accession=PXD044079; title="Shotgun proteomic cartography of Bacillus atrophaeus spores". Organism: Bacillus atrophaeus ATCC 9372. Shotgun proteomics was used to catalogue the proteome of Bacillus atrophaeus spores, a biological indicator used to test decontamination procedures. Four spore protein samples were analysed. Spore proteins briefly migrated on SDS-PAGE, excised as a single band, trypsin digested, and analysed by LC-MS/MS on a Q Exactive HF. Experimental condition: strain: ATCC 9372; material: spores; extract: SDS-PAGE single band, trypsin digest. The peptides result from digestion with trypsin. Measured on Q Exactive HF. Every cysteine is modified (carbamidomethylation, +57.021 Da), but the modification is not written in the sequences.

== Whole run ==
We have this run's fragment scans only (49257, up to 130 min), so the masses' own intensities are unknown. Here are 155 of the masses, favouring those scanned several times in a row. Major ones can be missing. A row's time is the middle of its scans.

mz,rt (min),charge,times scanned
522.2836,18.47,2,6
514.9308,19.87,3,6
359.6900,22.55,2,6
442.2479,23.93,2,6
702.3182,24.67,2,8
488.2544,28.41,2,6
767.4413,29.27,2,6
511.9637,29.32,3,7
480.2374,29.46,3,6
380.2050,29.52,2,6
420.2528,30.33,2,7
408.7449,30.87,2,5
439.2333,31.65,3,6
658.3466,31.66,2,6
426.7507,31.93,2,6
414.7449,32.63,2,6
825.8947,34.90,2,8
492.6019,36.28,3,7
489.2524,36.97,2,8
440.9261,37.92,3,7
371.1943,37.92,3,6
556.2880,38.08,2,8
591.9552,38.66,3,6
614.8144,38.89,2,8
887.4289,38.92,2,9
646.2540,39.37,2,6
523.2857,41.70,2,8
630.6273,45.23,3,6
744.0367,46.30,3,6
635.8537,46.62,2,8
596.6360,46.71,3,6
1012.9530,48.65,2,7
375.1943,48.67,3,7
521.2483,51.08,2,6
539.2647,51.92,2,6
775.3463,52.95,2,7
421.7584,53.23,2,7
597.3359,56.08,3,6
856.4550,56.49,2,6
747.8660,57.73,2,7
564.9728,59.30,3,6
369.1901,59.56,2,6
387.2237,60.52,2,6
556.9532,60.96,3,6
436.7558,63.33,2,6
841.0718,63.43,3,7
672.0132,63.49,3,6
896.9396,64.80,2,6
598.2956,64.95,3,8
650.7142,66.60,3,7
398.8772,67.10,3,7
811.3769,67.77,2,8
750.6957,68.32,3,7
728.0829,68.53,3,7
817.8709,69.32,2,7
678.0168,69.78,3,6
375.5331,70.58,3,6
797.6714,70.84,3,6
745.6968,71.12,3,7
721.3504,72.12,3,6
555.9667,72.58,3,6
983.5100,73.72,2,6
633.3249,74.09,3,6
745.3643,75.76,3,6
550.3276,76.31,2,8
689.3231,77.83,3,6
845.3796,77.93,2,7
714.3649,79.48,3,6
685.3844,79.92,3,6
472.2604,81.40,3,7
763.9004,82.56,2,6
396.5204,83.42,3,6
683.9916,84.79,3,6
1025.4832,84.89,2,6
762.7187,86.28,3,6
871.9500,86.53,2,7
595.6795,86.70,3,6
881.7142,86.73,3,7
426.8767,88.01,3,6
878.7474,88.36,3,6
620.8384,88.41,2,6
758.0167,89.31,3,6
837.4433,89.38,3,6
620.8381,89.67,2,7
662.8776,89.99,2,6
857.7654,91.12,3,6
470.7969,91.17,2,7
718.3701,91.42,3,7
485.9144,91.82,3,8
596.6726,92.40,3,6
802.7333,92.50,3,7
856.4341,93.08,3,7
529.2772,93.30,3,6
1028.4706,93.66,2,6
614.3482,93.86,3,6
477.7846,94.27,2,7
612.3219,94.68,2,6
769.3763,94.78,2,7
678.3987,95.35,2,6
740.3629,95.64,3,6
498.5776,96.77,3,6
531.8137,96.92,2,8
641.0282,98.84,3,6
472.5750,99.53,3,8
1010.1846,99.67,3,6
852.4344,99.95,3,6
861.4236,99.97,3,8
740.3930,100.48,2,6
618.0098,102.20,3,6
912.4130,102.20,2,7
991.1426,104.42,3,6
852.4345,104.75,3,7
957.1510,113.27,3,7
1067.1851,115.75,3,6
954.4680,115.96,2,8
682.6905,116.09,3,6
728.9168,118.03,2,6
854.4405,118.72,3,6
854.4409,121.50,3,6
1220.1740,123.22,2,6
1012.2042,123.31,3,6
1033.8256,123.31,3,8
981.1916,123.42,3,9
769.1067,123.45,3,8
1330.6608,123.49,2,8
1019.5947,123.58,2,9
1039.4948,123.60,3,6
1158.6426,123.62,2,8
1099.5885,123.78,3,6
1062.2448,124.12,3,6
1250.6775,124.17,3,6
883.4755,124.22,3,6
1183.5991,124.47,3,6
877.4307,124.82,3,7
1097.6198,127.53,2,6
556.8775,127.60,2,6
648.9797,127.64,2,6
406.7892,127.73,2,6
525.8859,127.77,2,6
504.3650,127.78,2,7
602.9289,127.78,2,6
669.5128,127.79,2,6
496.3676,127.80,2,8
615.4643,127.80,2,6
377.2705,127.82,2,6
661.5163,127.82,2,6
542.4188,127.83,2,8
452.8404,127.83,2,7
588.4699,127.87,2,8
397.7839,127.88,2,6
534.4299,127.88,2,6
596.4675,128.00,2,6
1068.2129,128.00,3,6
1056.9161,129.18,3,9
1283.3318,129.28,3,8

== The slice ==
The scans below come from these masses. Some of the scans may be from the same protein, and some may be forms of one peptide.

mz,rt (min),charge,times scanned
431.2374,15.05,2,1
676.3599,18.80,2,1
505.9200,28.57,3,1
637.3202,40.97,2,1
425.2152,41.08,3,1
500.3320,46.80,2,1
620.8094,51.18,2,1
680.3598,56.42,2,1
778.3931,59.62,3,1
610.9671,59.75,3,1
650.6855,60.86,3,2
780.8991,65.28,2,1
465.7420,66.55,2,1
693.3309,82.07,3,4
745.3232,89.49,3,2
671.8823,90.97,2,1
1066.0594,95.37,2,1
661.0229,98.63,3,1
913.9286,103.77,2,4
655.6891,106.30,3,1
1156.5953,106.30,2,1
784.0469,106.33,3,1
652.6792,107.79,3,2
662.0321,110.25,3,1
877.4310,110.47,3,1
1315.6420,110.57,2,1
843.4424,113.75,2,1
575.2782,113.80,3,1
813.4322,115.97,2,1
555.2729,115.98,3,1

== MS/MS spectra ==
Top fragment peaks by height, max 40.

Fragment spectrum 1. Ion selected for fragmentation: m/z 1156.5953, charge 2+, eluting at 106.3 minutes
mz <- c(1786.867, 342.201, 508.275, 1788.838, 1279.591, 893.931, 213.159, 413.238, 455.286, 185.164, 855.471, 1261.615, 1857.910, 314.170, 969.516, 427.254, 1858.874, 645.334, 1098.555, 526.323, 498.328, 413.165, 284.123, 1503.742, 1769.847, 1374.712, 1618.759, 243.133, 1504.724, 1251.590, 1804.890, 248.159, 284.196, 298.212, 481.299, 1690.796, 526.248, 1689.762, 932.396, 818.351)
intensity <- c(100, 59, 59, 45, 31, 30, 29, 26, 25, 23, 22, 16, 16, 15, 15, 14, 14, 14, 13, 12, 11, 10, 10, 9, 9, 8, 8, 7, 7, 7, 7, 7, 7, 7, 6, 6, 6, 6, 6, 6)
Peptide: LVELAPADELYENPLHPYTK (high)
Source protein: Oligopeptide ABC transporter ATP-binding protein (BATR1942_03370, A0ABN3Z9S8)
What each peak is:
1786.867 → y(15)
342.201 → b(3)
508.275 → y(4)
893.931 → y(15)++
213.159 → b(2)
413.238 → int VELA
455.286 → b(4)
185.164 → a(2)
855.471 → y(7)
1261.615 → y(10)
1857.910 → y(16)
314.170 → int ELA
969.516 → y(8)
645.334 → y(5)
1098.555 → y(9)
526.323 → b(5)
498.328 → a(5)
413.165 → int PADE
284.123 → int PAD
1503.742 → y(12)
1769.847 → y(15)-NH3
1374.712 → y(11)
1618.759 → y(13)
243.133 → int EL
1804.890 → b(16)
248.159 → y(2)
526.248 → int PADEL

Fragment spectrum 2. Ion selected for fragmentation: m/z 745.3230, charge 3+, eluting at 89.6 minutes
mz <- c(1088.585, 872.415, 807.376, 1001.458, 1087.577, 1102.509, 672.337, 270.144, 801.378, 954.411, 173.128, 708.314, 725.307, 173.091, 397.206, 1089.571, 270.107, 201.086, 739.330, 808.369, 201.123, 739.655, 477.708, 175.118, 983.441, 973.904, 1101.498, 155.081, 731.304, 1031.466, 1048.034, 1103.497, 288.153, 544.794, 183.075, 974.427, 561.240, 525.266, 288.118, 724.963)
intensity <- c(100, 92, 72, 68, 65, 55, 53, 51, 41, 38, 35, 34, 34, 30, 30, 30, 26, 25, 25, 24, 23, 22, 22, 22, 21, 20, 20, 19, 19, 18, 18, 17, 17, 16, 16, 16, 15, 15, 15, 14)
Peptide: EASPGHFVM[Oxidation]CTEAEFQSYK (high)
Source protein: Oligopeptide ABC transporter ATP-binding protein (BATR1942_03370, A0ABN3Z9S8)
What each peak is:
872.415 → y(7)
807.376 → b(8)-H2O
1001.458 → y(8)
1102.509 → y(9)
672.337 → y(5)
801.378 → y(6)
954.411 → b(9)-H2O
708.314 → b(7)-H2O
173.091 → a(2)
397.206 → y(3)
270.107 → b(3)-H2O
201.086 → b(2)
739.655 → p-NH3+++
477.708 → b(9)-H2O++
983.441 → y(8)-H2O
155.081 → int PG
183.075 → b(2)-H2O
561.240 → b(6)-H2O
525.266 → y(4)
288.118 → b(3)

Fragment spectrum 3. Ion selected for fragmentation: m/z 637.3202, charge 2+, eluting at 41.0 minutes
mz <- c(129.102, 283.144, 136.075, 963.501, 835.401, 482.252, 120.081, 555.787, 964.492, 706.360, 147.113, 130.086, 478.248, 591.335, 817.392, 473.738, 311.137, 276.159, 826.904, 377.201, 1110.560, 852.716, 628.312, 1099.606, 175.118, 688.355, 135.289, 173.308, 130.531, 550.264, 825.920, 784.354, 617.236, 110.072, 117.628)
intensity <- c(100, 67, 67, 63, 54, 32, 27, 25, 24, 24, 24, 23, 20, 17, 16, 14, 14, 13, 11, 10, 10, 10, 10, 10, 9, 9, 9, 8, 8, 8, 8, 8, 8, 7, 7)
Peptide: YFKEDITTEK (high)
Source protein: ABC transporter (Binding lipoprotein) (BATR1942_20555, A0ABM5M4D4)
What each peak is:
129.102 → y(1)-H2O
283.144 → a(2)
136.075 → Imm-Y
963.501 → y(8)
835.401 → y(7)
482.252 → y(8)++
120.081 → Imm-F
555.787 → y(9)++
706.360 → y(6)
147.113 → y(1)
130.086 → y(1)-NH3
478.248 → y(4)
591.335 → y(5)
817.392 → y(7)-H2O
473.738 → y(8)-NH3++
311.137 → b(2)
276.159 → y(2)
377.201 → y(3)
1110.560 → y(9)
628.312 → p-H2O++
688.355 → y(6)-H2O
550.264 → b(4)-H2O

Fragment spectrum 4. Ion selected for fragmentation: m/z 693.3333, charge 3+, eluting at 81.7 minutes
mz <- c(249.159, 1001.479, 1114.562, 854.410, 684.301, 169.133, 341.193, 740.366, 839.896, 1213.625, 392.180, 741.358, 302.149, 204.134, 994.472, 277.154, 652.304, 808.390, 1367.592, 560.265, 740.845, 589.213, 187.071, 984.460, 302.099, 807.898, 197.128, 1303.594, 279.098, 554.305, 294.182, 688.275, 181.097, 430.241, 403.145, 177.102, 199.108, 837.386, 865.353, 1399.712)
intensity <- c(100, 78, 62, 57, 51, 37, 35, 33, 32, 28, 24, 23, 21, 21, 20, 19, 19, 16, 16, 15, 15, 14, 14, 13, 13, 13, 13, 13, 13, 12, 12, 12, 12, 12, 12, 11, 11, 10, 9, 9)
Peptide: LYDATDGEVLFNGENVHGK (high)
Source protein: Oligopeptide ABC transporter ATP-binding protein (BATR1942_03370, A0ABN3Z9S8)
What each peak is:
249.159 → a(2)
1001.479 → y(9)
1114.562 → y(10)
854.410 → y(8)
341.193 → y(3)
740.366 → y(7)
1213.625 → y(11)
392.180 → b(3)
204.134 → y(2)
277.154 → b(2)
808.390 → y(15)++
187.071 → int DA
984.460 → y(9)-NH3
302.099 → int DGE
279.098 → int YD
554.305 → y(5)
403.145 → int DATD
837.386 → y(8)-NH3
865.353 → b(8)

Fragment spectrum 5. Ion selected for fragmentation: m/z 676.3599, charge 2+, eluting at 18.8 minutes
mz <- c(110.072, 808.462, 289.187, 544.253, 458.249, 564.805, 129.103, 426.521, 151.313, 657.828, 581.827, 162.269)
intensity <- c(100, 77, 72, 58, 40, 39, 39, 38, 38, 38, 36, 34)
Peptide: HKYDPSVHQLK (low)
Source protein: Oligopeptide ABC transporter ATP-binding protein (BATR1942_03370, A0ABN3Z9S8), if the peptide is right
What each peak is:
110.072 → Imm-H
808.462 → y(7)
544.253 → b(4)
129.103 → y(1)-H2O

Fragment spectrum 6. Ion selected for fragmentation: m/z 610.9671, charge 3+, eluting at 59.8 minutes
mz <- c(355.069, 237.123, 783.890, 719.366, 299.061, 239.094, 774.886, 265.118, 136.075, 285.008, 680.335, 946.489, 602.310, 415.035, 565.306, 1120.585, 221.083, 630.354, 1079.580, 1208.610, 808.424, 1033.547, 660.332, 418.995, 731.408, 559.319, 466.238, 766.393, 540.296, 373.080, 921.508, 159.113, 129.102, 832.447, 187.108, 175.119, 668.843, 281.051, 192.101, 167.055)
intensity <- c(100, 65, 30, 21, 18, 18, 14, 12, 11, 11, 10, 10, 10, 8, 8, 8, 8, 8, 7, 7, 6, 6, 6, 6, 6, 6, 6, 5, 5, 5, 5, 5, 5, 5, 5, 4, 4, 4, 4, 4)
Peptide: TYETQEGTLKDVAYGR (high)
Source protein: ABC transporter (Binding lipoprotein) (BATR1942_20555, A0ABM5M4D4)
What each peak is:
237.123 → a(2)
783.890 → y(14)++
719.366 → y(13)++
774.886 → y(14)-H2O++
265.118 → b(2)
136.075 → Imm-Y
680.335 → y(6)
565.306 → y(5)
1079.580 → y(10)
1208.610 → y(11)
808.424 → y(7)
660.332 → y(12)-NH3++
466.238 → y(4)
540.296 → y(10)++
921.508 → y(8)
175.119 → y(1)
668.843 → y(12)++

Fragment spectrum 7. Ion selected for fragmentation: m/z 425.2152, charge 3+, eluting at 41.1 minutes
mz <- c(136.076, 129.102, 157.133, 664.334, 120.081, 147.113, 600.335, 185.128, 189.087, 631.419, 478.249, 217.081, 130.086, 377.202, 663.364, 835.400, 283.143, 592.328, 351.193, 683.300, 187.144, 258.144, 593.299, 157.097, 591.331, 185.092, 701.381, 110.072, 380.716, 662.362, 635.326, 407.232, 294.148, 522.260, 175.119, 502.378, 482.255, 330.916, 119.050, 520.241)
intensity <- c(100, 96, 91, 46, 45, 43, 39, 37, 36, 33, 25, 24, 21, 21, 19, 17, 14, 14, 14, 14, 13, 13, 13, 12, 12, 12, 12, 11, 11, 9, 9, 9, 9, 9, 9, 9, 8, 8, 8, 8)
Same neutral mass as scan 3, at another charge and at about the same time. Recurring here: that scan's y(1), y(3), y(4), y(5), y(7) and y(8)++.
Peptide: YFKEDITTEK (high)
Source protein: ABC transporter (Binding lipoprotein) (BATR1942_20555, A0ABM5M4D4)
What each peak is:
136.076 → Imm-Y
129.102 → y(1)-H2O
120.081 → Imm-F
147.113 → y(1)
478.249 → y(4)
130.086 → y(1)-NH3
377.202 → y(3)
835.400 → y(7)
283.143 → a(2)
683.300 → b(5)
258.144 → y(2)-H2O
591.331 → y(5)
482.255 → y(8)++
520.241 → int FKED

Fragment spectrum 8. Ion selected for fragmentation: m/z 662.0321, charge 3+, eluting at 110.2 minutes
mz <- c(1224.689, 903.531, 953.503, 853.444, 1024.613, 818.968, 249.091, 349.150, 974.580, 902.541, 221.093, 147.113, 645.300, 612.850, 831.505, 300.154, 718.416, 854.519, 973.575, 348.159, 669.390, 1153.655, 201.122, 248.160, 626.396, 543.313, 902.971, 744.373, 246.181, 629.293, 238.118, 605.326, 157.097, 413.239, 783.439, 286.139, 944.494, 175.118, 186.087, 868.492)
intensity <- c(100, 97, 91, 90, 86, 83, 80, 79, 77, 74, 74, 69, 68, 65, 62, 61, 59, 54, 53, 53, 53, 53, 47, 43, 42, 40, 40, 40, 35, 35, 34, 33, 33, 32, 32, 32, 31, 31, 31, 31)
Peptide: M[Oxidation]TVADIIAEGLDIHKLTK (high)
Source protein: Oligopeptide ABC transporter ATP-binding protein (BATR1942_03370, A0ABN3Z9S8)
What each peak is:
1224.689 → y(11)
1024.613 → y(9)
818.968 → y(15)++
249.091 → b(2)
221.093 → a(2)
147.113 → y(1)
612.850 → y(11)++
300.154 → int ADI
854.519 → y(7)
348.159 → b(3)
669.390 → y(12)++
1153.655 → y(10)
201.122 → int TV
248.160 → y(2)
626.396 → y(5)
629.293 → b(6)-H2O
413.239 → int ADII
783.439 → y(14)++
286.139 → int VAD
868.492 → y(16)++

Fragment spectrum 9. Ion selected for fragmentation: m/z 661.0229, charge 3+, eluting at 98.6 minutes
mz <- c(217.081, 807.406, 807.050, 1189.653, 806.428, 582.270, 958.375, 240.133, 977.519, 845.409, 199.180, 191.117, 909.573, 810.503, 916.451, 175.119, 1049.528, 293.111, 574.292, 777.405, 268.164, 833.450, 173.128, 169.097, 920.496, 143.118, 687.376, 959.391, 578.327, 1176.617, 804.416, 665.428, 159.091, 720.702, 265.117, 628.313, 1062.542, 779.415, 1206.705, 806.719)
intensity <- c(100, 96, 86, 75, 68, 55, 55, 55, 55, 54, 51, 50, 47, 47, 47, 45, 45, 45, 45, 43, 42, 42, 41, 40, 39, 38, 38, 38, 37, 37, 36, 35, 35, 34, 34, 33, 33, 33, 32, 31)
Peptide: EKGLTYLFIAHDLSM[Oxidation]VK (fairly high)
Source protein: Oligopeptide ABC transporter ATP-binding protein (BATR1942_03370, A0ABN3Z9S8)
What each peak is:
240.133 → b(2)-H2O
845.409 → y(7)
916.451 → y(8)
777.405 → y(13)++
1176.617 → y(10)

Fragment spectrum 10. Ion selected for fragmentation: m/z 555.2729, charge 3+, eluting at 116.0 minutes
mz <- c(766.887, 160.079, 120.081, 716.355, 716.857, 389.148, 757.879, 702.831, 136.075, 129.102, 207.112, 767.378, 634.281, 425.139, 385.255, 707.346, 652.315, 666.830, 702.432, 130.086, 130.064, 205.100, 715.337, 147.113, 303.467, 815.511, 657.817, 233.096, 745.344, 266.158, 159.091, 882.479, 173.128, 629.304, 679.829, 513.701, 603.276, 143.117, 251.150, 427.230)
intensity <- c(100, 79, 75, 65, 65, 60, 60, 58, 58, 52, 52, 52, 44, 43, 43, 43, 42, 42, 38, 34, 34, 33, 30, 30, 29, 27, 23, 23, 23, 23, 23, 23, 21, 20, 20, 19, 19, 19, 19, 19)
Peptide: MTVADIIAEGLDIHK and a calcium ion in place of two protons (+37.947 Da), position not fixed by the fragments (low)
Source protein: Oligopeptide ABC transporter ATP-binding protein (BATR1942_03370, A0ABN3Z9S8), if the peptide is right
What each peak is:
766.887 → y(14)++
716.355 → y(13)++
716.857 → y(13)++ isotope
757.879 → y(14)-H2O++
129.102 → y(1)-H2O
707.346 → y(13)-H2O++
666.830 → y(12)++
130.086 → y(1)-NH3
205.100 → a(2)
147.113 → y(1)
657.817 → y(12)-H2O++
233.096 → b(2)
882.479 → y(8)

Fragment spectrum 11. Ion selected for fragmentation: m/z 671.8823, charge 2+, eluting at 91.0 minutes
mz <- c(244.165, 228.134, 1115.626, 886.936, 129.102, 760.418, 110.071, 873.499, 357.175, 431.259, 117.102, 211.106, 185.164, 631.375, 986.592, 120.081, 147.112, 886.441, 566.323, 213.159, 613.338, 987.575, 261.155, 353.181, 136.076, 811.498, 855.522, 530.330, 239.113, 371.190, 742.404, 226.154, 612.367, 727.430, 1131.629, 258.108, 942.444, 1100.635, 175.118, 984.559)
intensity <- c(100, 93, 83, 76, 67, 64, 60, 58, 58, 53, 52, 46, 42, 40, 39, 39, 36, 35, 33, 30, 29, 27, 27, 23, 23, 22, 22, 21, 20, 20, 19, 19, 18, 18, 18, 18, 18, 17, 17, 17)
Peptide: VQELLETVGLNK (high)
Source protein: Oligopeptide ABC transporter ATP-binding protein (BATR1942_03370, A0ABN3Z9S8)
What each peak is:
228.134 → b(2)
1115.626 → y(10)
129.102 → y(1)-H2O
760.418 → y(7)
873.499 → y(8)
357.175 → b(3)
431.259 → y(4)
211.106 → b(2)-NH3
631.375 → y(6)
986.592 → y(9)
147.112 → y(1)
613.338 → y(11)-H2O++
261.155 → y(2)
353.181 → int QEL-H2O
530.330 → y(5)
371.190 → int QEL
742.404 → y(7)-H2O
258.108 → int QE
Further peaks fit a co-eluting peptide: VLFEKLDAALPK/2 at m/z 672.40, with b(2) 213.159, y(2) 244.165, y(7) 727.430, y(8) 855.522, b(10) 1100.635, y(10) 1131.629

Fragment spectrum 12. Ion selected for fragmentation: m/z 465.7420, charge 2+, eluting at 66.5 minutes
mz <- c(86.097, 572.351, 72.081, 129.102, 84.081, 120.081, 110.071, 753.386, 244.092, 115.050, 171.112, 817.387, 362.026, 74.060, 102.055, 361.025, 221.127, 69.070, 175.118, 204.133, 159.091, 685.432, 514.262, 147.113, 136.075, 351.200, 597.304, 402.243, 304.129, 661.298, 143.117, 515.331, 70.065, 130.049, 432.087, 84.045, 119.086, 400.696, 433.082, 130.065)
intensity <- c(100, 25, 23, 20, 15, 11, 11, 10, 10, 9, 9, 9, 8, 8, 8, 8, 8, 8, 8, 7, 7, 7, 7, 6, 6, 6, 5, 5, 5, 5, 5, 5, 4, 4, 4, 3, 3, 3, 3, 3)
Peptide: IGVM[Oxidation]YFGK (high)
Source protein: Oligopeptide ABC transporter ATP-binding protein (BATR1942_03370, A0ABN3Z9S8)
What each peak is:
86.097 → Imm-L/I
72.081 → Imm-V
129.102 → y(1)-H2O
84.081 → Imm-K-NH3
120.081 → Imm-F
753.386 → y(7)-CH4SO
171.112 → b(2)
817.387 → y(7)
204.133 → y(2)
514.262 → y(4)
147.113 → y(1)
136.075 → Imm-Y
351.200 → y(3)
597.304 → y(5)-CH4SO
304.129 → int GVM[Oxidation]
661.298 → y(5)
143.117 → a(2)
Further peaks fit a co-eluting peptide: GGELGINIR/2 at m/z 464.76, with b(2) 115.050, y(1) 175.118, b(3) 244.092, y(3) 402.243, y(4) 515.331, y(5) 572.351, y(6) 685.432

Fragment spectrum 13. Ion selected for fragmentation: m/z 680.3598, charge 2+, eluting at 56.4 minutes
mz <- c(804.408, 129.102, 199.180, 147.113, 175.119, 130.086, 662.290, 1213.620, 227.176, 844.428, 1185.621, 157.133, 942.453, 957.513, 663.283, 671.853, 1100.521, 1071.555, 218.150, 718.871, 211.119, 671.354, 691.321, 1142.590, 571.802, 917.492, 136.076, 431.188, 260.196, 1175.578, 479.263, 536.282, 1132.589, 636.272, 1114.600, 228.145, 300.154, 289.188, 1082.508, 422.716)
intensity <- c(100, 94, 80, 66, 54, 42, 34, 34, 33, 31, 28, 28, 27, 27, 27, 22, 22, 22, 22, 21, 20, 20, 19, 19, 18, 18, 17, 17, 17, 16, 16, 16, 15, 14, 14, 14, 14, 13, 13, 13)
Peptide: ALDELREDGTLK (fairly high)
Source protein: ABC transporter (Binding lipoprotein) (BATR1942_20555, A0ABM5M4D4)
What each peak is:
129.102 → y(1)-H2O
147.113 → y(1)
130.086 → y(1)-NH3
1213.620 → b(11)
157.133 → a(2)
942.453 → b(8)
671.853 → p-NH3++
1100.521 → b(10)
671.354 → p-H2O++
260.196 → y(2)
1175.578 → y(10)
300.154 → b(3)
1082.508 → b(10)-H2O
Further peaks fit a co-eluting peptide: ARPGVEAYLNAAK/2 at m/z 680.37, with y(2) 218.150, b(2) 228.145, y(3) 289.188, b(8) 844.428, b(9) 957.513, b(10) 1071.555, b(11) 1142.590

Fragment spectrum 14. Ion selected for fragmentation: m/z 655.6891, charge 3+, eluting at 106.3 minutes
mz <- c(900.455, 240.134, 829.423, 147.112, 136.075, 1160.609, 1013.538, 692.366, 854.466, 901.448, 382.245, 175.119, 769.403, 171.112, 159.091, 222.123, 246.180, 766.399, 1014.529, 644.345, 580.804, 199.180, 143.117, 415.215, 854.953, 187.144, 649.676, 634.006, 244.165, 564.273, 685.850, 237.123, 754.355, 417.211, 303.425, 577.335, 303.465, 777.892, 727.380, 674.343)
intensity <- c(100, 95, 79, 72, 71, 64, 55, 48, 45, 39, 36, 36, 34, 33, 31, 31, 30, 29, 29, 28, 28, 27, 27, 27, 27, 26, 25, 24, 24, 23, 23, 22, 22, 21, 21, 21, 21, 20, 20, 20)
Compared with scan 9, this peptide measures about 16.00 Da lighter. Moved by the same mass, divided by the ion's charge: that scan's y(7) to 829.423, y(8) to 900.455, y(10) to 1160.609, y(13)++ to 769.403.
Peptide: EKGLTYLFIAHDLSMVK (high)
Source protein: Oligopeptide ABC transporter ATP-binding protein (BATR1942_03370, A0ABN3Z9S8)
What each peak is:
900.455 → y(8)
240.134 → b(2)-H2O
829.423 → y(7)
147.112 → y(1)
136.075 → Imm-Y
1160.609 → y(10)
1013.538 → y(9)
692.366 → b(6)
854.466 → y(15)++
769.403 → y(13)++
171.112 → int GL
246.180 → y(2)
580.804 → y(10)++
143.117 → int GL-CO
415.215 → y(7)++
649.676 → p-H2O+++
685.850 → b(12)-H2O++
577.335 → y(5)
674.343 → b(6)-H2O

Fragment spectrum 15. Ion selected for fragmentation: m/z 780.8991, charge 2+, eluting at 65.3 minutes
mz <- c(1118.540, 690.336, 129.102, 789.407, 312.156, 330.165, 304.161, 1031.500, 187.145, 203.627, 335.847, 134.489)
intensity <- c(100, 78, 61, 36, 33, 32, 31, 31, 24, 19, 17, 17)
Peptide: LDTISNQVAVTDER (fairly high)
Source protein: ABC transporter (Binding lipoprotein) (BATR1942_20555, A0ABM5M4D4)
What each peak is:
1118.540 → y(10)
690.336 → y(6)
789.407 → y(7)
312.156 → b(3)-H2O
330.165 → b(3)
304.161 → y(2)
1031.500 → y(9)

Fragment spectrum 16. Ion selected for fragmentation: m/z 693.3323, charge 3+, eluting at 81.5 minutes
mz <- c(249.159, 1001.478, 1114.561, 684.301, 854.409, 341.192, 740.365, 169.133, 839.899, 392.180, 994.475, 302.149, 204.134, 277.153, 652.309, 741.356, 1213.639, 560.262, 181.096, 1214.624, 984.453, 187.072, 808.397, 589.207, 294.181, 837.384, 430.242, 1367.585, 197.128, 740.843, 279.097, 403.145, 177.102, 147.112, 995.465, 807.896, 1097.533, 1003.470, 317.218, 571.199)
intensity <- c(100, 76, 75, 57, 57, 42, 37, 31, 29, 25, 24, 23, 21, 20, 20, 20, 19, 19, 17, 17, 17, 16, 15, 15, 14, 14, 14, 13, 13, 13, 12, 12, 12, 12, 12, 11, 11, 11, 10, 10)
Same precursor as scan 4 and at about the same time. The peaks in common include that scan's b(3), y(2), y(3), y(7), y(8), y(9), y(10) and y(11).
Peptide: LYDATDGEVLFNGENVHGK (high)
Source protein: Oligopeptide ABC transporter ATP-binding protein (BATR1942_03370, A0ABN3Z9S8)
What each peak is:
249.159 → a(2)
1001.478 → y(9)
1114.561 → y(10)
854.409 → y(8)
341.192 → y(3)
740.365 → y(7)
392.180 → b(3)
204.134 → y(2)
277.153 → b(2)
1213.639 → y(11)
984.453 → y(9)-NH3
187.072 → int DA
837.384 → y(8)-NH3
279.097 → int YD
403.145 → int DATD
147.112 → y(1)
1097.533 → y(10)-NH3

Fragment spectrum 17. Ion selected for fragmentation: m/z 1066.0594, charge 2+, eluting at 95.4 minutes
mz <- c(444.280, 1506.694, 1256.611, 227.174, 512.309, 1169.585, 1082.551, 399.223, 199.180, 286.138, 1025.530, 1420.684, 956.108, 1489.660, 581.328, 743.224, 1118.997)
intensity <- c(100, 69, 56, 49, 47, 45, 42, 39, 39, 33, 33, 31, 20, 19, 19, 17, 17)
Peptide: IILGDLSYSSGPNNQQPSIK (fairly high)
Source protein: tRNA uridine 5-carboxymethylaminomethyl modification enzyme MnmG (mnmG, A0ABM5M390)
What each peak is:
444.280 → y(4)
1506.694 → y(14)
1256.611 → y(12)
227.174 → b(2)
512.309 → b(5)
1169.585 → y(11)
1082.551 → y(10)
399.223 → int ILGD
199.180 → a(2)
286.138 → int LGD
1025.530 → y(9)

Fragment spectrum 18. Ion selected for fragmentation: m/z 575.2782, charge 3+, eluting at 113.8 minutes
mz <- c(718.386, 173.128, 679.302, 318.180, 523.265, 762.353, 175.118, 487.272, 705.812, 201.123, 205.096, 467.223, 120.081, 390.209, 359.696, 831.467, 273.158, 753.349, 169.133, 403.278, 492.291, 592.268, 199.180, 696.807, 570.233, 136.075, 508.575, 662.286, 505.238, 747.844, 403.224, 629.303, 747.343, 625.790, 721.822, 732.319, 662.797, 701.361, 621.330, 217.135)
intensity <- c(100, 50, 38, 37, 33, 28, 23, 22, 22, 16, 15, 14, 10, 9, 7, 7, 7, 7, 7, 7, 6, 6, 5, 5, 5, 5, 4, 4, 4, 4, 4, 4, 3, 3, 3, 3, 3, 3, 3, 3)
Peptide: SLLSAIPLPDPDYER plus a calcium ion in place of two protons (+37.947 Da), site not determined (fairly high)
Source protein: Oligopeptide ABC transporter ATP-binding protein (BATR1942_03370, A0ABN3Z9S8)
What each peak is:
173.128 → a(2)
679.302 → y(5)
762.353 → y(13)++
175.118 → y(1)
705.812 → y(12)++
201.123 → b(2)
467.223 → y(3)
753.349 → y(13)-H2O++
696.807 → y(12)-H2O++
570.233 → y(9)++
136.075 → Imm-Y
508.575 → y(13)+++

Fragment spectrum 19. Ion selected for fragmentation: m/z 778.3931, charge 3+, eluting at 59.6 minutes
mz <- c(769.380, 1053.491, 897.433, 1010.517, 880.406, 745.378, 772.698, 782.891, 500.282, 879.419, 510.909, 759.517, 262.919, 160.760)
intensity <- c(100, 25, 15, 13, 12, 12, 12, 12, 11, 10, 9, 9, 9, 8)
Peptide: VKGDSIDYSKTEIQPGDEVPR (fairly high)
Source protein: tRNA uridine 5-carboxymethylaminomethyl modification enzyme MnmG (mnmG, A0ABM5M390)
What each peak is:
769.380 → y(7)
1053.491 → y(19)++
897.433 → y(8)
1010.517 → y(9)
880.406 → y(8)-NH3
772.698 → p-NH3+++
782.891 → b(14)++
500.282 → y(4)
879.419 → y(8)-H2O

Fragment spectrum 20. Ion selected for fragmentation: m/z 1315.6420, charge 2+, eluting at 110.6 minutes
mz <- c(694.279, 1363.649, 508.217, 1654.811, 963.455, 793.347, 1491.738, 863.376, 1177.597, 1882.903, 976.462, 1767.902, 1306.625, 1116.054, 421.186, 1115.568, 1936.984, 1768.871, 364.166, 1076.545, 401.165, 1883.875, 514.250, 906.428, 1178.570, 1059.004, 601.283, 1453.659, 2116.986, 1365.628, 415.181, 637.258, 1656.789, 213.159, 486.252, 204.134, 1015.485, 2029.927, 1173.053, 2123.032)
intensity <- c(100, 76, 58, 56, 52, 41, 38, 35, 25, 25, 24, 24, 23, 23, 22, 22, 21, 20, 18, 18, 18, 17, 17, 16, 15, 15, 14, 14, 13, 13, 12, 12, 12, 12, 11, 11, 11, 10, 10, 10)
Peptide: AVDDLSFDIYKGETLGLVGESGCGK (high)
Source protein: Oligopeptide ABC transporter ATP-binding protein (BATR1942_03370, A0ABN3Z9S8)
What each peak is:
694.279 → y(7)
1363.649 → y(14)
508.217 → y(5)
1654.811 → y(16)
963.455 → y(10)
793.347 → y(8)
1491.738 → y(15)
863.376 → b(8)
1177.597 → y(12)
1882.903 → y(18)
976.462 → b(9)
1767.902 → y(17)
1306.625 → y(13)
421.186 → y(4)
1115.568 → y(21)++
1936.984 → b(18)
364.166 → y(3)
1076.545 → y(11)
401.165 → b(4)
514.250 → b(5)
906.428 → y(9)
1059.004 → y(20)++
601.283 → b(6)
1453.659 → b(13)
2116.986 → y(20)
637.258 → y(6)
213.159 → int LV
486.252 → a(5)
204.134 → y(2)
1015.485 → y(19)++
1173.053 → y(22)++
2123.032 → b(20)

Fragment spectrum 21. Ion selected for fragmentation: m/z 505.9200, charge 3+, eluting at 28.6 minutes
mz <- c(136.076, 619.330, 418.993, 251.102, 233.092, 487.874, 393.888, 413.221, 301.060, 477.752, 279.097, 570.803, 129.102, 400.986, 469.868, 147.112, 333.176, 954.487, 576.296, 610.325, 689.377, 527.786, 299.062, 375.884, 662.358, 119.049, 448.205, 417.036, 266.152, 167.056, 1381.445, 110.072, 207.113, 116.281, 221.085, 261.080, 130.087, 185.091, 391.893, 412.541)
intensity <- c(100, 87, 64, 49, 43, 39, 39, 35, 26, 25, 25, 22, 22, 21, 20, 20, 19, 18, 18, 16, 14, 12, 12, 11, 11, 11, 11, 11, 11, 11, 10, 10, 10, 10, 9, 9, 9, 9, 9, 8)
Peptide: YDPSVHQLKDGEK (high)
Source protein: Oligopeptide ABC transporter ATP-binding protein (BATR1942_03370, A0ABN3Z9S8)
What each peak is:
136.076 → Imm-Y
619.330 → y(11)++
251.102 → a(2)
413.221 → y(11)+++
477.752 → y(8)++
279.097 → b(2)
570.803 → y(10)++
129.102 → y(1)-H2O
147.112 → y(1)
333.176 → y(3)
954.487 → y(8)
576.296 → y(5)
610.325 → y(11)-H2O++
689.377 → y(6)
662.358 → int PSVHQL
448.205 → y(4)
110.072 → Imm-H
130.087 → y(1)-NH3
185.091 → int PS

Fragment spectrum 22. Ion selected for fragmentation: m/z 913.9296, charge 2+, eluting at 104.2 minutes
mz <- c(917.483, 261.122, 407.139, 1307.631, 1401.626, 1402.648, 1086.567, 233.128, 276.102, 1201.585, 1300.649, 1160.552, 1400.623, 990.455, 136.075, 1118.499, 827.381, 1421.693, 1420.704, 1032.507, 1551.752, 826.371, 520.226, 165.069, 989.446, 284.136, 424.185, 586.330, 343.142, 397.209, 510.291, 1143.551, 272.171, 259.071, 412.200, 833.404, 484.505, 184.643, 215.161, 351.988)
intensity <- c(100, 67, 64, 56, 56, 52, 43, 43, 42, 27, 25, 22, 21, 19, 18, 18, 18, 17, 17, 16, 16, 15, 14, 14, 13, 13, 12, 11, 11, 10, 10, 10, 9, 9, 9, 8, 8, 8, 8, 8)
Peptide: M[Oxidation]QMIFQDPYASLNPR (high)
Source protein: Oligopeptide ABC transporter ATP-binding protein (BATR1942_03370, A0ABN3Z9S8)
What each peak is:
917.483 → y(8)
261.122 → int PY
407.139 → b(3)
1307.631 → y(11)
233.128 → int PY-CO
276.102 → b(2)
1160.552 → y(10)
136.075 → Imm-Y
1420.704 → y(12)
1032.507 → y(9)
1551.752 → y(13)
520.226 → b(4)
586.330 → y(5)
343.142 → b(3)-CH4SO
1143.551 → y(10)-NH3
272.171 → y(2)
259.071 → b(2)-NH3

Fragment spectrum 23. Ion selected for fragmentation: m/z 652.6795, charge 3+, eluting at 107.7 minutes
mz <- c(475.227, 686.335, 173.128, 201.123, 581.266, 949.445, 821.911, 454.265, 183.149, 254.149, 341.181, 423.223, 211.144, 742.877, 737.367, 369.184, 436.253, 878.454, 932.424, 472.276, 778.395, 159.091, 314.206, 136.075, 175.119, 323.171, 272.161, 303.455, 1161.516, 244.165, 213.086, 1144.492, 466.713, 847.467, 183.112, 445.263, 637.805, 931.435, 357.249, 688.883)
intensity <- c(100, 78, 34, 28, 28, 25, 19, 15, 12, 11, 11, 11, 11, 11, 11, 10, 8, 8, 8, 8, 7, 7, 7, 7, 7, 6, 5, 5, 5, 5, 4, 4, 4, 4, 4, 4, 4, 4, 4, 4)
Compared with scan 18, this peptide measures about 232.20 Da heavier. Recurring here: that scan's b(2) and y(1). Moved by the same mass, divided by the ion's charge: that scan's y(9)++ to 686.335 (y(11)++ here), y(12)++ to 821.911 (y(14)++ here), y(13)++ to 878.454 (y(15)++ here).
Peptide: SLLSAIPLPDPDYERNR (high)
Source protein: Oligopeptide ABC transporter ATP-binding protein (BATR1942_03370, A0ABN3Z9S8)
What each peak is:
475.227 → y(7)++
686.335 → y(11)++
173.128 → a(2)
201.123 → b(2)
581.266 → y(9)++
949.445 → y(7)
821.911 → y(14)++
454.265 → b(5)-H2O
183.149 → int IP-CO
254.149 → int LSA-H2O
423.223 → int PLPD
211.144 → int IP
742.877 → y(12)++
737.367 → y(5)
369.184 → y(5)++
878.454 → y(15)++
932.424 → y(7)-NH3
472.276 → b(5)
778.395 → y(13)++
314.206 → b(3)
136.075 → Imm-Y
175.119 → y(1)
272.161 → int LSA
1161.516 → y(9)
213.086 → int PD
1144.492 → y(9)-NH3
466.713 → y(7)-NH3++
183.112 → b(2)-H2O
445.263 → y(3)
637.805 → y(10)++
931.435 → y(7)-H2O

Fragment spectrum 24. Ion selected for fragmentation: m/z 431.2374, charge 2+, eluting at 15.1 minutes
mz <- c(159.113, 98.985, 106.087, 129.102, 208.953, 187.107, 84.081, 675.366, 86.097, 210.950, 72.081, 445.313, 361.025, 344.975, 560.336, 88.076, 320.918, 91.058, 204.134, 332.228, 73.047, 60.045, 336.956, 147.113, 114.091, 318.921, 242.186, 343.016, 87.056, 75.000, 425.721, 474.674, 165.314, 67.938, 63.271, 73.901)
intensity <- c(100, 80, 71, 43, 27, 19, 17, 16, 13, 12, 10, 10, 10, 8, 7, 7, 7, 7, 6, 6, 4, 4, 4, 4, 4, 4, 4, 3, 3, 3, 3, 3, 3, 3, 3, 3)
Peptide: SVDDLKGK (high)
Source protein: ABC transporter (Binding lipoprotein) (BATR1942_20555, A0ABM5M4D4)
What each peak is:
159.113 → a(2)
129.102 → y(1)-H2O
187.107 → b(2)
84.081 → Imm-K-NH3
675.366 → y(6)
86.097 → Imm-L/I
72.081 → Imm-V
445.313 → y(4)
560.336 → y(5)
204.134 → y(2)
332.228 → y(3)
60.045 → a(1)
147.113 → y(1)

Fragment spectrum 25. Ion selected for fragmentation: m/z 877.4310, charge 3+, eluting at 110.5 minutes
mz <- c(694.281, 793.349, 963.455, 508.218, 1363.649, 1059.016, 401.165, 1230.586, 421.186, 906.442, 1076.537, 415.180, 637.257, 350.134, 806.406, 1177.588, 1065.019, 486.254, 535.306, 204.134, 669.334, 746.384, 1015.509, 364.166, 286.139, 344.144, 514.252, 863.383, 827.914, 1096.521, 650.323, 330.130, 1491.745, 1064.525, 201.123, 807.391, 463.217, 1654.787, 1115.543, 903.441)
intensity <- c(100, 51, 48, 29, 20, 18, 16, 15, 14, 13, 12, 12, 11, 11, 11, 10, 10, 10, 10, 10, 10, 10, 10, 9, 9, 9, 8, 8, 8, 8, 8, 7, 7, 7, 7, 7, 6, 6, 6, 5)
Same neutral mass as scan 20, in a different charge state and at about the same time. Shared peaks include that scan's y(11), y(12), y(14), y(15), y(16), y(19)++, y(20)++ and y(21)++.
Peptide: AVDDLSFDIYKGETLGLVGESGCGK (high)
Source protein: Oligopeptide ABC transporter ATP-binding protein (BATR1942_03370, A0ABN3Z9S8)
What each peak is:
694.281 → y(7)
793.349 → y(8)
963.455 → y(10)
508.218 → y(5)
1363.649 → y(14)
1059.016 → y(20)++
401.165 → b(4)
1230.586 → y(23)++
421.186 → y(4)
906.442 → y(9)
1076.537 → y(11)
637.257 → y(6)
350.134 → int SFD
1177.588 → y(12)
486.254 → a(5)
204.134 → y(2)
746.384 → y(15)++
1015.509 → y(19)++
364.166 → y(3)
286.139 → b(3)
344.144 → int DDL
514.252 → b(5)
863.383 → b(8)
827.914 → y(16)++
330.130 → int VDD
1491.745 → y(15)
201.123 → int LS
463.217 → int DLSF
1654.787 → y(16)
1115.543 → y(21)++

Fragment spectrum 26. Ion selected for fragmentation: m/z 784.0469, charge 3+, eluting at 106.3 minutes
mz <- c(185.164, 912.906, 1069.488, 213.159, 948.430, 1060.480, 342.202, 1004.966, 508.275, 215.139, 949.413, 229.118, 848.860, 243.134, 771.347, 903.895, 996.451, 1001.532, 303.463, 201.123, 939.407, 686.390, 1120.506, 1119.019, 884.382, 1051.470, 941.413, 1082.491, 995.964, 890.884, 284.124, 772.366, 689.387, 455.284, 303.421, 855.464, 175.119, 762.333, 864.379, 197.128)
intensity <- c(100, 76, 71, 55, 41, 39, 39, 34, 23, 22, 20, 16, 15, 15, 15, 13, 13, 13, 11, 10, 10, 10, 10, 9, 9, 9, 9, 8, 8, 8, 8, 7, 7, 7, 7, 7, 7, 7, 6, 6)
Peptide: LVELAPADELYENPLHPYTK plus a calcium ion in place of two protons (+37.947 Da), site not determined (low)
Source protein: Oligopeptide ABC transporter ATP-binding protein (BATR1942_03370, A0ABN3Z9S8), if the peptide is right
What each peak is:
185.164 → a(2)
912.906 → y(15)++
1069.488 → y(18)++
213.159 → b(2)
948.430 → y(16)++
1060.480 → y(18)-H2O++
342.202 → b(3)
1004.966 → y(17)++
508.275 → y(4)
215.139 → int EL-CO
229.118 → int VE
243.134 → int EL
771.347 → y(12)++
903.895 → y(15)-H2O++
996.451 → y(17)-NH3++
201.123 → int VE-CO
1119.019 → y(19)++
995.964 → y(17)-H2O++
284.124 → int PAD
455.284 → b(4)
855.464 → y(7)
864.379 → y(14)++

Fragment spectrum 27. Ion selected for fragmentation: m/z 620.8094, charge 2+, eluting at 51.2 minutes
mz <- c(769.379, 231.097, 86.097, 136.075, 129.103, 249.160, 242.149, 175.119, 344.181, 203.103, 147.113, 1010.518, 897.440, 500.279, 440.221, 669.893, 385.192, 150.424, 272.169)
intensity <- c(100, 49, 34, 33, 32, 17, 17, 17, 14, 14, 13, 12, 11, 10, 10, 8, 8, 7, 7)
Against scan 19, the neutral mass is about 1092.55 Da lighter. The peaks in common include scan 19's y(4), y(7), y(8) and y(9).
Peptide: TEIQPGDEVPR (high)
Source protein: tRNA uridine 5-carboxymethylaminomethyl modification enzyme MnmG (mnmG, A0ABM5M390)
What each peak is:
769.379 → y(7)
231.097 → b(2)
86.097 → Imm-L/I
242.149 → int IQ
175.119 → y(1)
344.181 → b(3)
203.103 → a(2)
1010.518 → y(9)
897.440 → y(8)
500.279 → y(4)
440.221 → y(8)-H2O++
385.192 → y(7)++
272.169 → y(2)

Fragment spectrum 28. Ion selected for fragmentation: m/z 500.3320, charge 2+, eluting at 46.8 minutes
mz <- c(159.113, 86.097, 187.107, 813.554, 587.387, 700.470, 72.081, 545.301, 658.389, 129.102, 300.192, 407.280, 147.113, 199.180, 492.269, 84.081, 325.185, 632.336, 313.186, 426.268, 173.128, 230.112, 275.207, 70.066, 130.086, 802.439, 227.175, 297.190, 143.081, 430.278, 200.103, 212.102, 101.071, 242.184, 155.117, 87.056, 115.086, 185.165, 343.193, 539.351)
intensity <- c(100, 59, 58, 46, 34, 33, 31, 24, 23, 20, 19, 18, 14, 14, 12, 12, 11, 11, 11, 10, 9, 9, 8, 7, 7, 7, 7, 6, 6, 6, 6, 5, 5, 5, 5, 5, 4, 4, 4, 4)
Peptide: SVLLAQIKK (high)
Source protein: ABC transporter (Binding lipoprotein) (BATR1942_20555, A0ABM5M4D4)
What each peak is:
159.113 → a(2)
86.097 → Imm-L/I
187.107 → b(2)
813.554 → y(7)
587.387 → y(5)
700.470 → y(6)
72.081 → Imm-V
129.102 → y(1)-H2O
300.192 → b(3)
407.280 → y(7)++
147.113 → y(1)
199.180 → int LL-CO
84.081 → Imm-K-NH3
313.186 → int LAQ
426.268 → int LLAQ
275.207 → y(2)
130.086 → y(1)-NH3
227.175 → int LL
200.103 → int AQ
101.071 → Imm-Q
242.184 → int IK

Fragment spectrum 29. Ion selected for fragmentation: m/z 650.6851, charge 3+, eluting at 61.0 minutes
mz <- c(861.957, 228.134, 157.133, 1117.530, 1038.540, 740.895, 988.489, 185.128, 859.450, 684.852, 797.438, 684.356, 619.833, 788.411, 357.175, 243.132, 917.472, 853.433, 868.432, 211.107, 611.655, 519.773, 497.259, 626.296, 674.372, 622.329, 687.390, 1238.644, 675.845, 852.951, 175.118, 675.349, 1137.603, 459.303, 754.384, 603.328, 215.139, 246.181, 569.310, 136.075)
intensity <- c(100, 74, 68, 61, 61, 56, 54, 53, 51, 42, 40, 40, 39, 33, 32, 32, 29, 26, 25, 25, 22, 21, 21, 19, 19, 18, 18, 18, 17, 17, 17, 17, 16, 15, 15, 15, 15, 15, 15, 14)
Compared with scan 11, the neutral mass is about 607.28 Da heavier. The peaks in common include that scan's b(2) and b(3). Moved by the same mass: scan 11's y(1) to 754.384 (y(6) here), y(2) to 868.432 (y(7) here), y(4) to 1038.540 (y(9) here), y(5) to 1137.603 (y(10) here), y(6) to 1238.644 (y(11) here).
Peptide: VQELLETVGLNKEHANR (high)
Source protein: Oligopeptide ABC transporter ATP-binding protein (BATR1942_03370, A0ABN3Z9S8)
What each peak is:
861.957 → y(15)++
228.134 → b(2)
1038.540 → y(9)
740.895 → y(13)++
684.852 → y(12)++ isotope
797.438 → y(14)++
684.356 → y(12)++
619.833 → y(11)++
357.175 → b(3)
243.132 → int EL
917.472 → y(16)-NH3++
853.433 → y(15)-NH3++
868.432 → y(7)
211.107 → b(2)-NH3
519.773 → y(9)++
497.259 → y(4)
626.296 → y(5)
1238.644 → y(11)
675.845 → y(12)-NH3++
852.951 → y(15)-H2O++
175.118 → y(1)
675.349 → y(12)-H2O++
1137.603 → y(10)
754.384 → y(6)
215.139 → int EL-CO
569.310 → y(10)++

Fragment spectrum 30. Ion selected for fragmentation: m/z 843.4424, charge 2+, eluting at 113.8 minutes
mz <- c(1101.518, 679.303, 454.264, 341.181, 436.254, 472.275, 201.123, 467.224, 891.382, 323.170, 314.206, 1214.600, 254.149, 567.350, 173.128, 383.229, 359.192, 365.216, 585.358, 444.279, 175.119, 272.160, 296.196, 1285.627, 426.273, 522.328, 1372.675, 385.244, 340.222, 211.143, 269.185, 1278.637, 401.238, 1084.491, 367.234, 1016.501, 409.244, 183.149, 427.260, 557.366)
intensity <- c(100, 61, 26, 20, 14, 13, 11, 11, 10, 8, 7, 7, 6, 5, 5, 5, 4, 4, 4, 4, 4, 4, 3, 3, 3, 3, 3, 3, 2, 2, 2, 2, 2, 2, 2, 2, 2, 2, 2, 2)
Relative to scan 18, the neutral mass is about 37.94 Da lighter. The peaks in common include scan 18's b(2), y(1), y(3) and y(5).
Peptide: SLLSAIPLPDPDYER (high)
Source protein: Oligopeptide ABC transporter ATP-binding protein (BATR1942_03370, A0ABN3Z9S8)
What each peak is:
1101.518 → y(9)
679.303 → y(5)
454.264 → b(5)-H2O
472.275 → b(5)
201.123 → b(2)
467.224 → y(3)
891.382 → y(7)
314.206 → b(3)
1214.600 → y(10)
254.149 → int LSA-H2O
567.350 → b(6)-H2O
173.128 → a(2)
383.229 → b(4)-H2O
585.358 → b(6)
444.279 → a(5)
175.119 → y(1)
272.160 → int LSA
296.196 → b(3)-H2O
1372.675 → y(12)
385.244 → int LLSA
211.143 → int IP
401.238 → b(4)
1084.491 → y(9)-NH3
183.149 → int IP-CO
557.366 → a(6)

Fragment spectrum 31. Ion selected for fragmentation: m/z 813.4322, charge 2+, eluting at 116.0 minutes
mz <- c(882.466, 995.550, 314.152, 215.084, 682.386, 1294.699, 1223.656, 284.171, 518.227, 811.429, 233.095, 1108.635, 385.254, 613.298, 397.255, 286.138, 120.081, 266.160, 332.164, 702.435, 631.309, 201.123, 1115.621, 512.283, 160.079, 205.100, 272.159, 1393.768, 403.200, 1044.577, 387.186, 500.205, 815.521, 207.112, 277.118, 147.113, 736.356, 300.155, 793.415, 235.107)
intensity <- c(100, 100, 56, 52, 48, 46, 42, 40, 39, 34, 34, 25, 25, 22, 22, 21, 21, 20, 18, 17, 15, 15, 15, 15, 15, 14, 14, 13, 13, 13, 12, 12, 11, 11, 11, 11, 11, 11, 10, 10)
Peptide: MTVADIIAEGLDIHK (high)
Source protein: Oligopeptide ABC transporter ATP-binding protein (BATR1942_03370, A0ABN3Z9S8)
What each peak is:
882.466 → y(8)
995.550 → y(9)
314.152 → b(3)-H2O
215.084 → b(2)-H2O
682.386 → y(6)
1294.699 → y(12)
1223.656 → y(11)
284.171 → y(2)
518.227 → b(5)
811.429 → y(7)
233.095 → b(2)
1108.635 → y(10)
613.298 → b(6)-H2O
397.255 → y(3)
286.138 → int VAD
266.160 → y(2)-H2O
332.164 → b(3)
631.309 → b(6)
201.123 → int TV
512.283 → y(4)
205.100 → a(2)
272.159 → int TVA
1393.768 → y(13)
403.200 → b(4)
387.186 → int TVAD
147.113 → y(1)
300.155 → int ADI
793.415 → y(7)-H2O

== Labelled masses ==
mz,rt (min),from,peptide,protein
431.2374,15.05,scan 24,SVDDLKGK,ABC transporter (Binding lipoprotein) (A0ABM5M4D4)
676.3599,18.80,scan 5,HKYDPSVHQLK (uncertain),"Oligopeptide ABC transporter ATP-binding protein (A0ABN3Z9S8), if the peptide is right"
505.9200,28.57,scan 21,YDPSVHQLKDGEK,Oligopeptide ABC transporter ATP-binding protein (A0ABN3Z9S8)
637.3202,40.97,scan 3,YFKEDITTEK,ABC transporter (Binding lipoprotein) (A0ABM5M4D4)
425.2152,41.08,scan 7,YFKEDITTEK,ABC transporter (Binding lipoprotein) (A0ABM5M4D4)
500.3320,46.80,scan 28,SVLLAQIKK,ABC transporter (Binding lipoprotein) (A0ABM5M4D4)
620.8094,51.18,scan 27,TEIQPGDEVPR,mnmG
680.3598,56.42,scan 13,ALDELREDGTLK,ABC transporter (Binding lipoprotein) (A0ABM5M4D4)
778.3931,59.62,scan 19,VKGDSIDYSKTEIQPGDEVPR,mnmG
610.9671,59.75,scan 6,TYETQEGTLKDVAYGR,ABC transporter (Binding lipoprotein) (A0ABM5M4D4)
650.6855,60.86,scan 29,VQELLETVGLNKEHANR,Oligopeptide ABC transporter ATP-binding protein (A0ABN3Z9S8)
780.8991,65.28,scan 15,LDTISNQVAVTDER,ABC transporter (Binding lipoprotein) (A0ABM5M4D4)
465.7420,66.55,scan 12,IGVM[Oxidation]YFGK,Oligopeptide ABC transporter ATP-binding protein (A0ABN3Z9S8)
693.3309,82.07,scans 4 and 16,LYDATDGEVLFNGENVHGK,Oligopeptide ABC transporter ATP-binding protein (A0ABN3Z9S8)
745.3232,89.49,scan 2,EASPGHFVM[Oxidation]CTEAEFQSYK,Oligopeptide ABC transporter ATP-binding protein (A0ABN3Z9S8)
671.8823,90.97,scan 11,VQELLETVGLNK,Oligopeptide ABC transporter ATP-binding protein (A0ABN3Z9S8)
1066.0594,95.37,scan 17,IILGDLSYSSGPNNQQPSIK,mnmG
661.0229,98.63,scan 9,EKGLTYLFIAHDLSM[Oxidation]VK,Oligopeptide ABC transporter ATP-binding protein (A0ABN3Z9S8)
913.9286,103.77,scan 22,M[Oxidation]QMIFQDPYASLNPR,Oligopeptide ABC transporter ATP-binding protein (A0ABN3Z9S8)
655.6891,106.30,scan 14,EKGLTYLFIAHDLSMVK,Oligopeptide ABC transporter ATP-binding protein (A0ABN3Z9S8)
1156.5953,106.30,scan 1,LVELAPADELYENPLHPYTK,Oligopeptide ABC transporter ATP-binding protein (A0ABN3Z9S8)
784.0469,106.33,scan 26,LVELAPADELYENPLHPYTK with a calcium ion in place of two protons (+37.947 Da); the site is not settled (only a guess),"Oligopeptide ABC transporter ATP-binding protein (A0ABN3Z9S8), if the peptide is right"
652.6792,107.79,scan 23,SLLSAIPLPDPDYERNR,Oligopeptide ABC transporter ATP-binding protein (A0ABN3Z9S8)
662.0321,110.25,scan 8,M[Oxidation]TVADIIAEGLDIHKLTK,Oligopeptide ABC transporter ATP-binding protein (A0ABN3Z9S8)
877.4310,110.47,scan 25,AVDDLSFDIYKGETLGLVGESGCGK,Oligopeptide ABC transporter ATP-binding protein (A0ABN3Z9S8)
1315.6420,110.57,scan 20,AVDDLSFDIYKGETLGLVGESGCGK,Oligopeptide ABC transporter ATP-binding protein (A0ABN3Z9S8)
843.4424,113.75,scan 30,SLLSAIPLPDPDYER,Oligopeptide ABC transporter ATP-binding protein (A0ABN3Z9S8)
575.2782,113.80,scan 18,"SLLSAIPLPDPDYER plus a calcium ion in place of two protons (+37.947 Da), site not determined",Oligopeptide ABC transporter ATP-binding protein (A0ABN3Z9S8)
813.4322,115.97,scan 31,MTVADIIAEGLDIHK,Oligopeptide ABC transporter ATP-binding protein (A0ABN3Z9S8)
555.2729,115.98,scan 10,MTVADIIAEGLDIHK with a calcium ion in place of two protons (+37.947 Da); the site is not settled (only a guess),"Oligopeptide ABC transporter ATP-binding protein (A0ABN3Z9S8), if the peptide is right"

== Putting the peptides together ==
- Scans 1, 2, 4, 8, 9, 11, 12, 14, 16, 18, 20, 21, 22, 23, 25, 29, 30 and 31: 14 peptides of Oligopeptide ABC transporter ATP-binding protein (BATR1942_03370, A0ABN3Z9S8). These scans cover residues 24-48, 58-76, 89-121, 130-146, 199-215, 221-265, 270-282 and 287-305 of its 305 residues. Scans 5, 10 and 26 may belong here too.
- Scans 3, 6, 7, 13, 15, 24 and 28: 6 peptides of ABC transporter (Binding lipoprotein) (BATR1942_20555, A0ABM5M4D4). These scans cover residues 92-105, 133-140, 167-182, 191-199, 236-247 and 253-262 of its 264 residues.
- Scans 17, 19 and 27: 3 peptides of tRNA uridine 5-carboxymethylaminomethyl modification enzyme MnmG (mnmG, A0ABM5M390). These scans cover residues 164-183 and 206-226 of its 628 residues.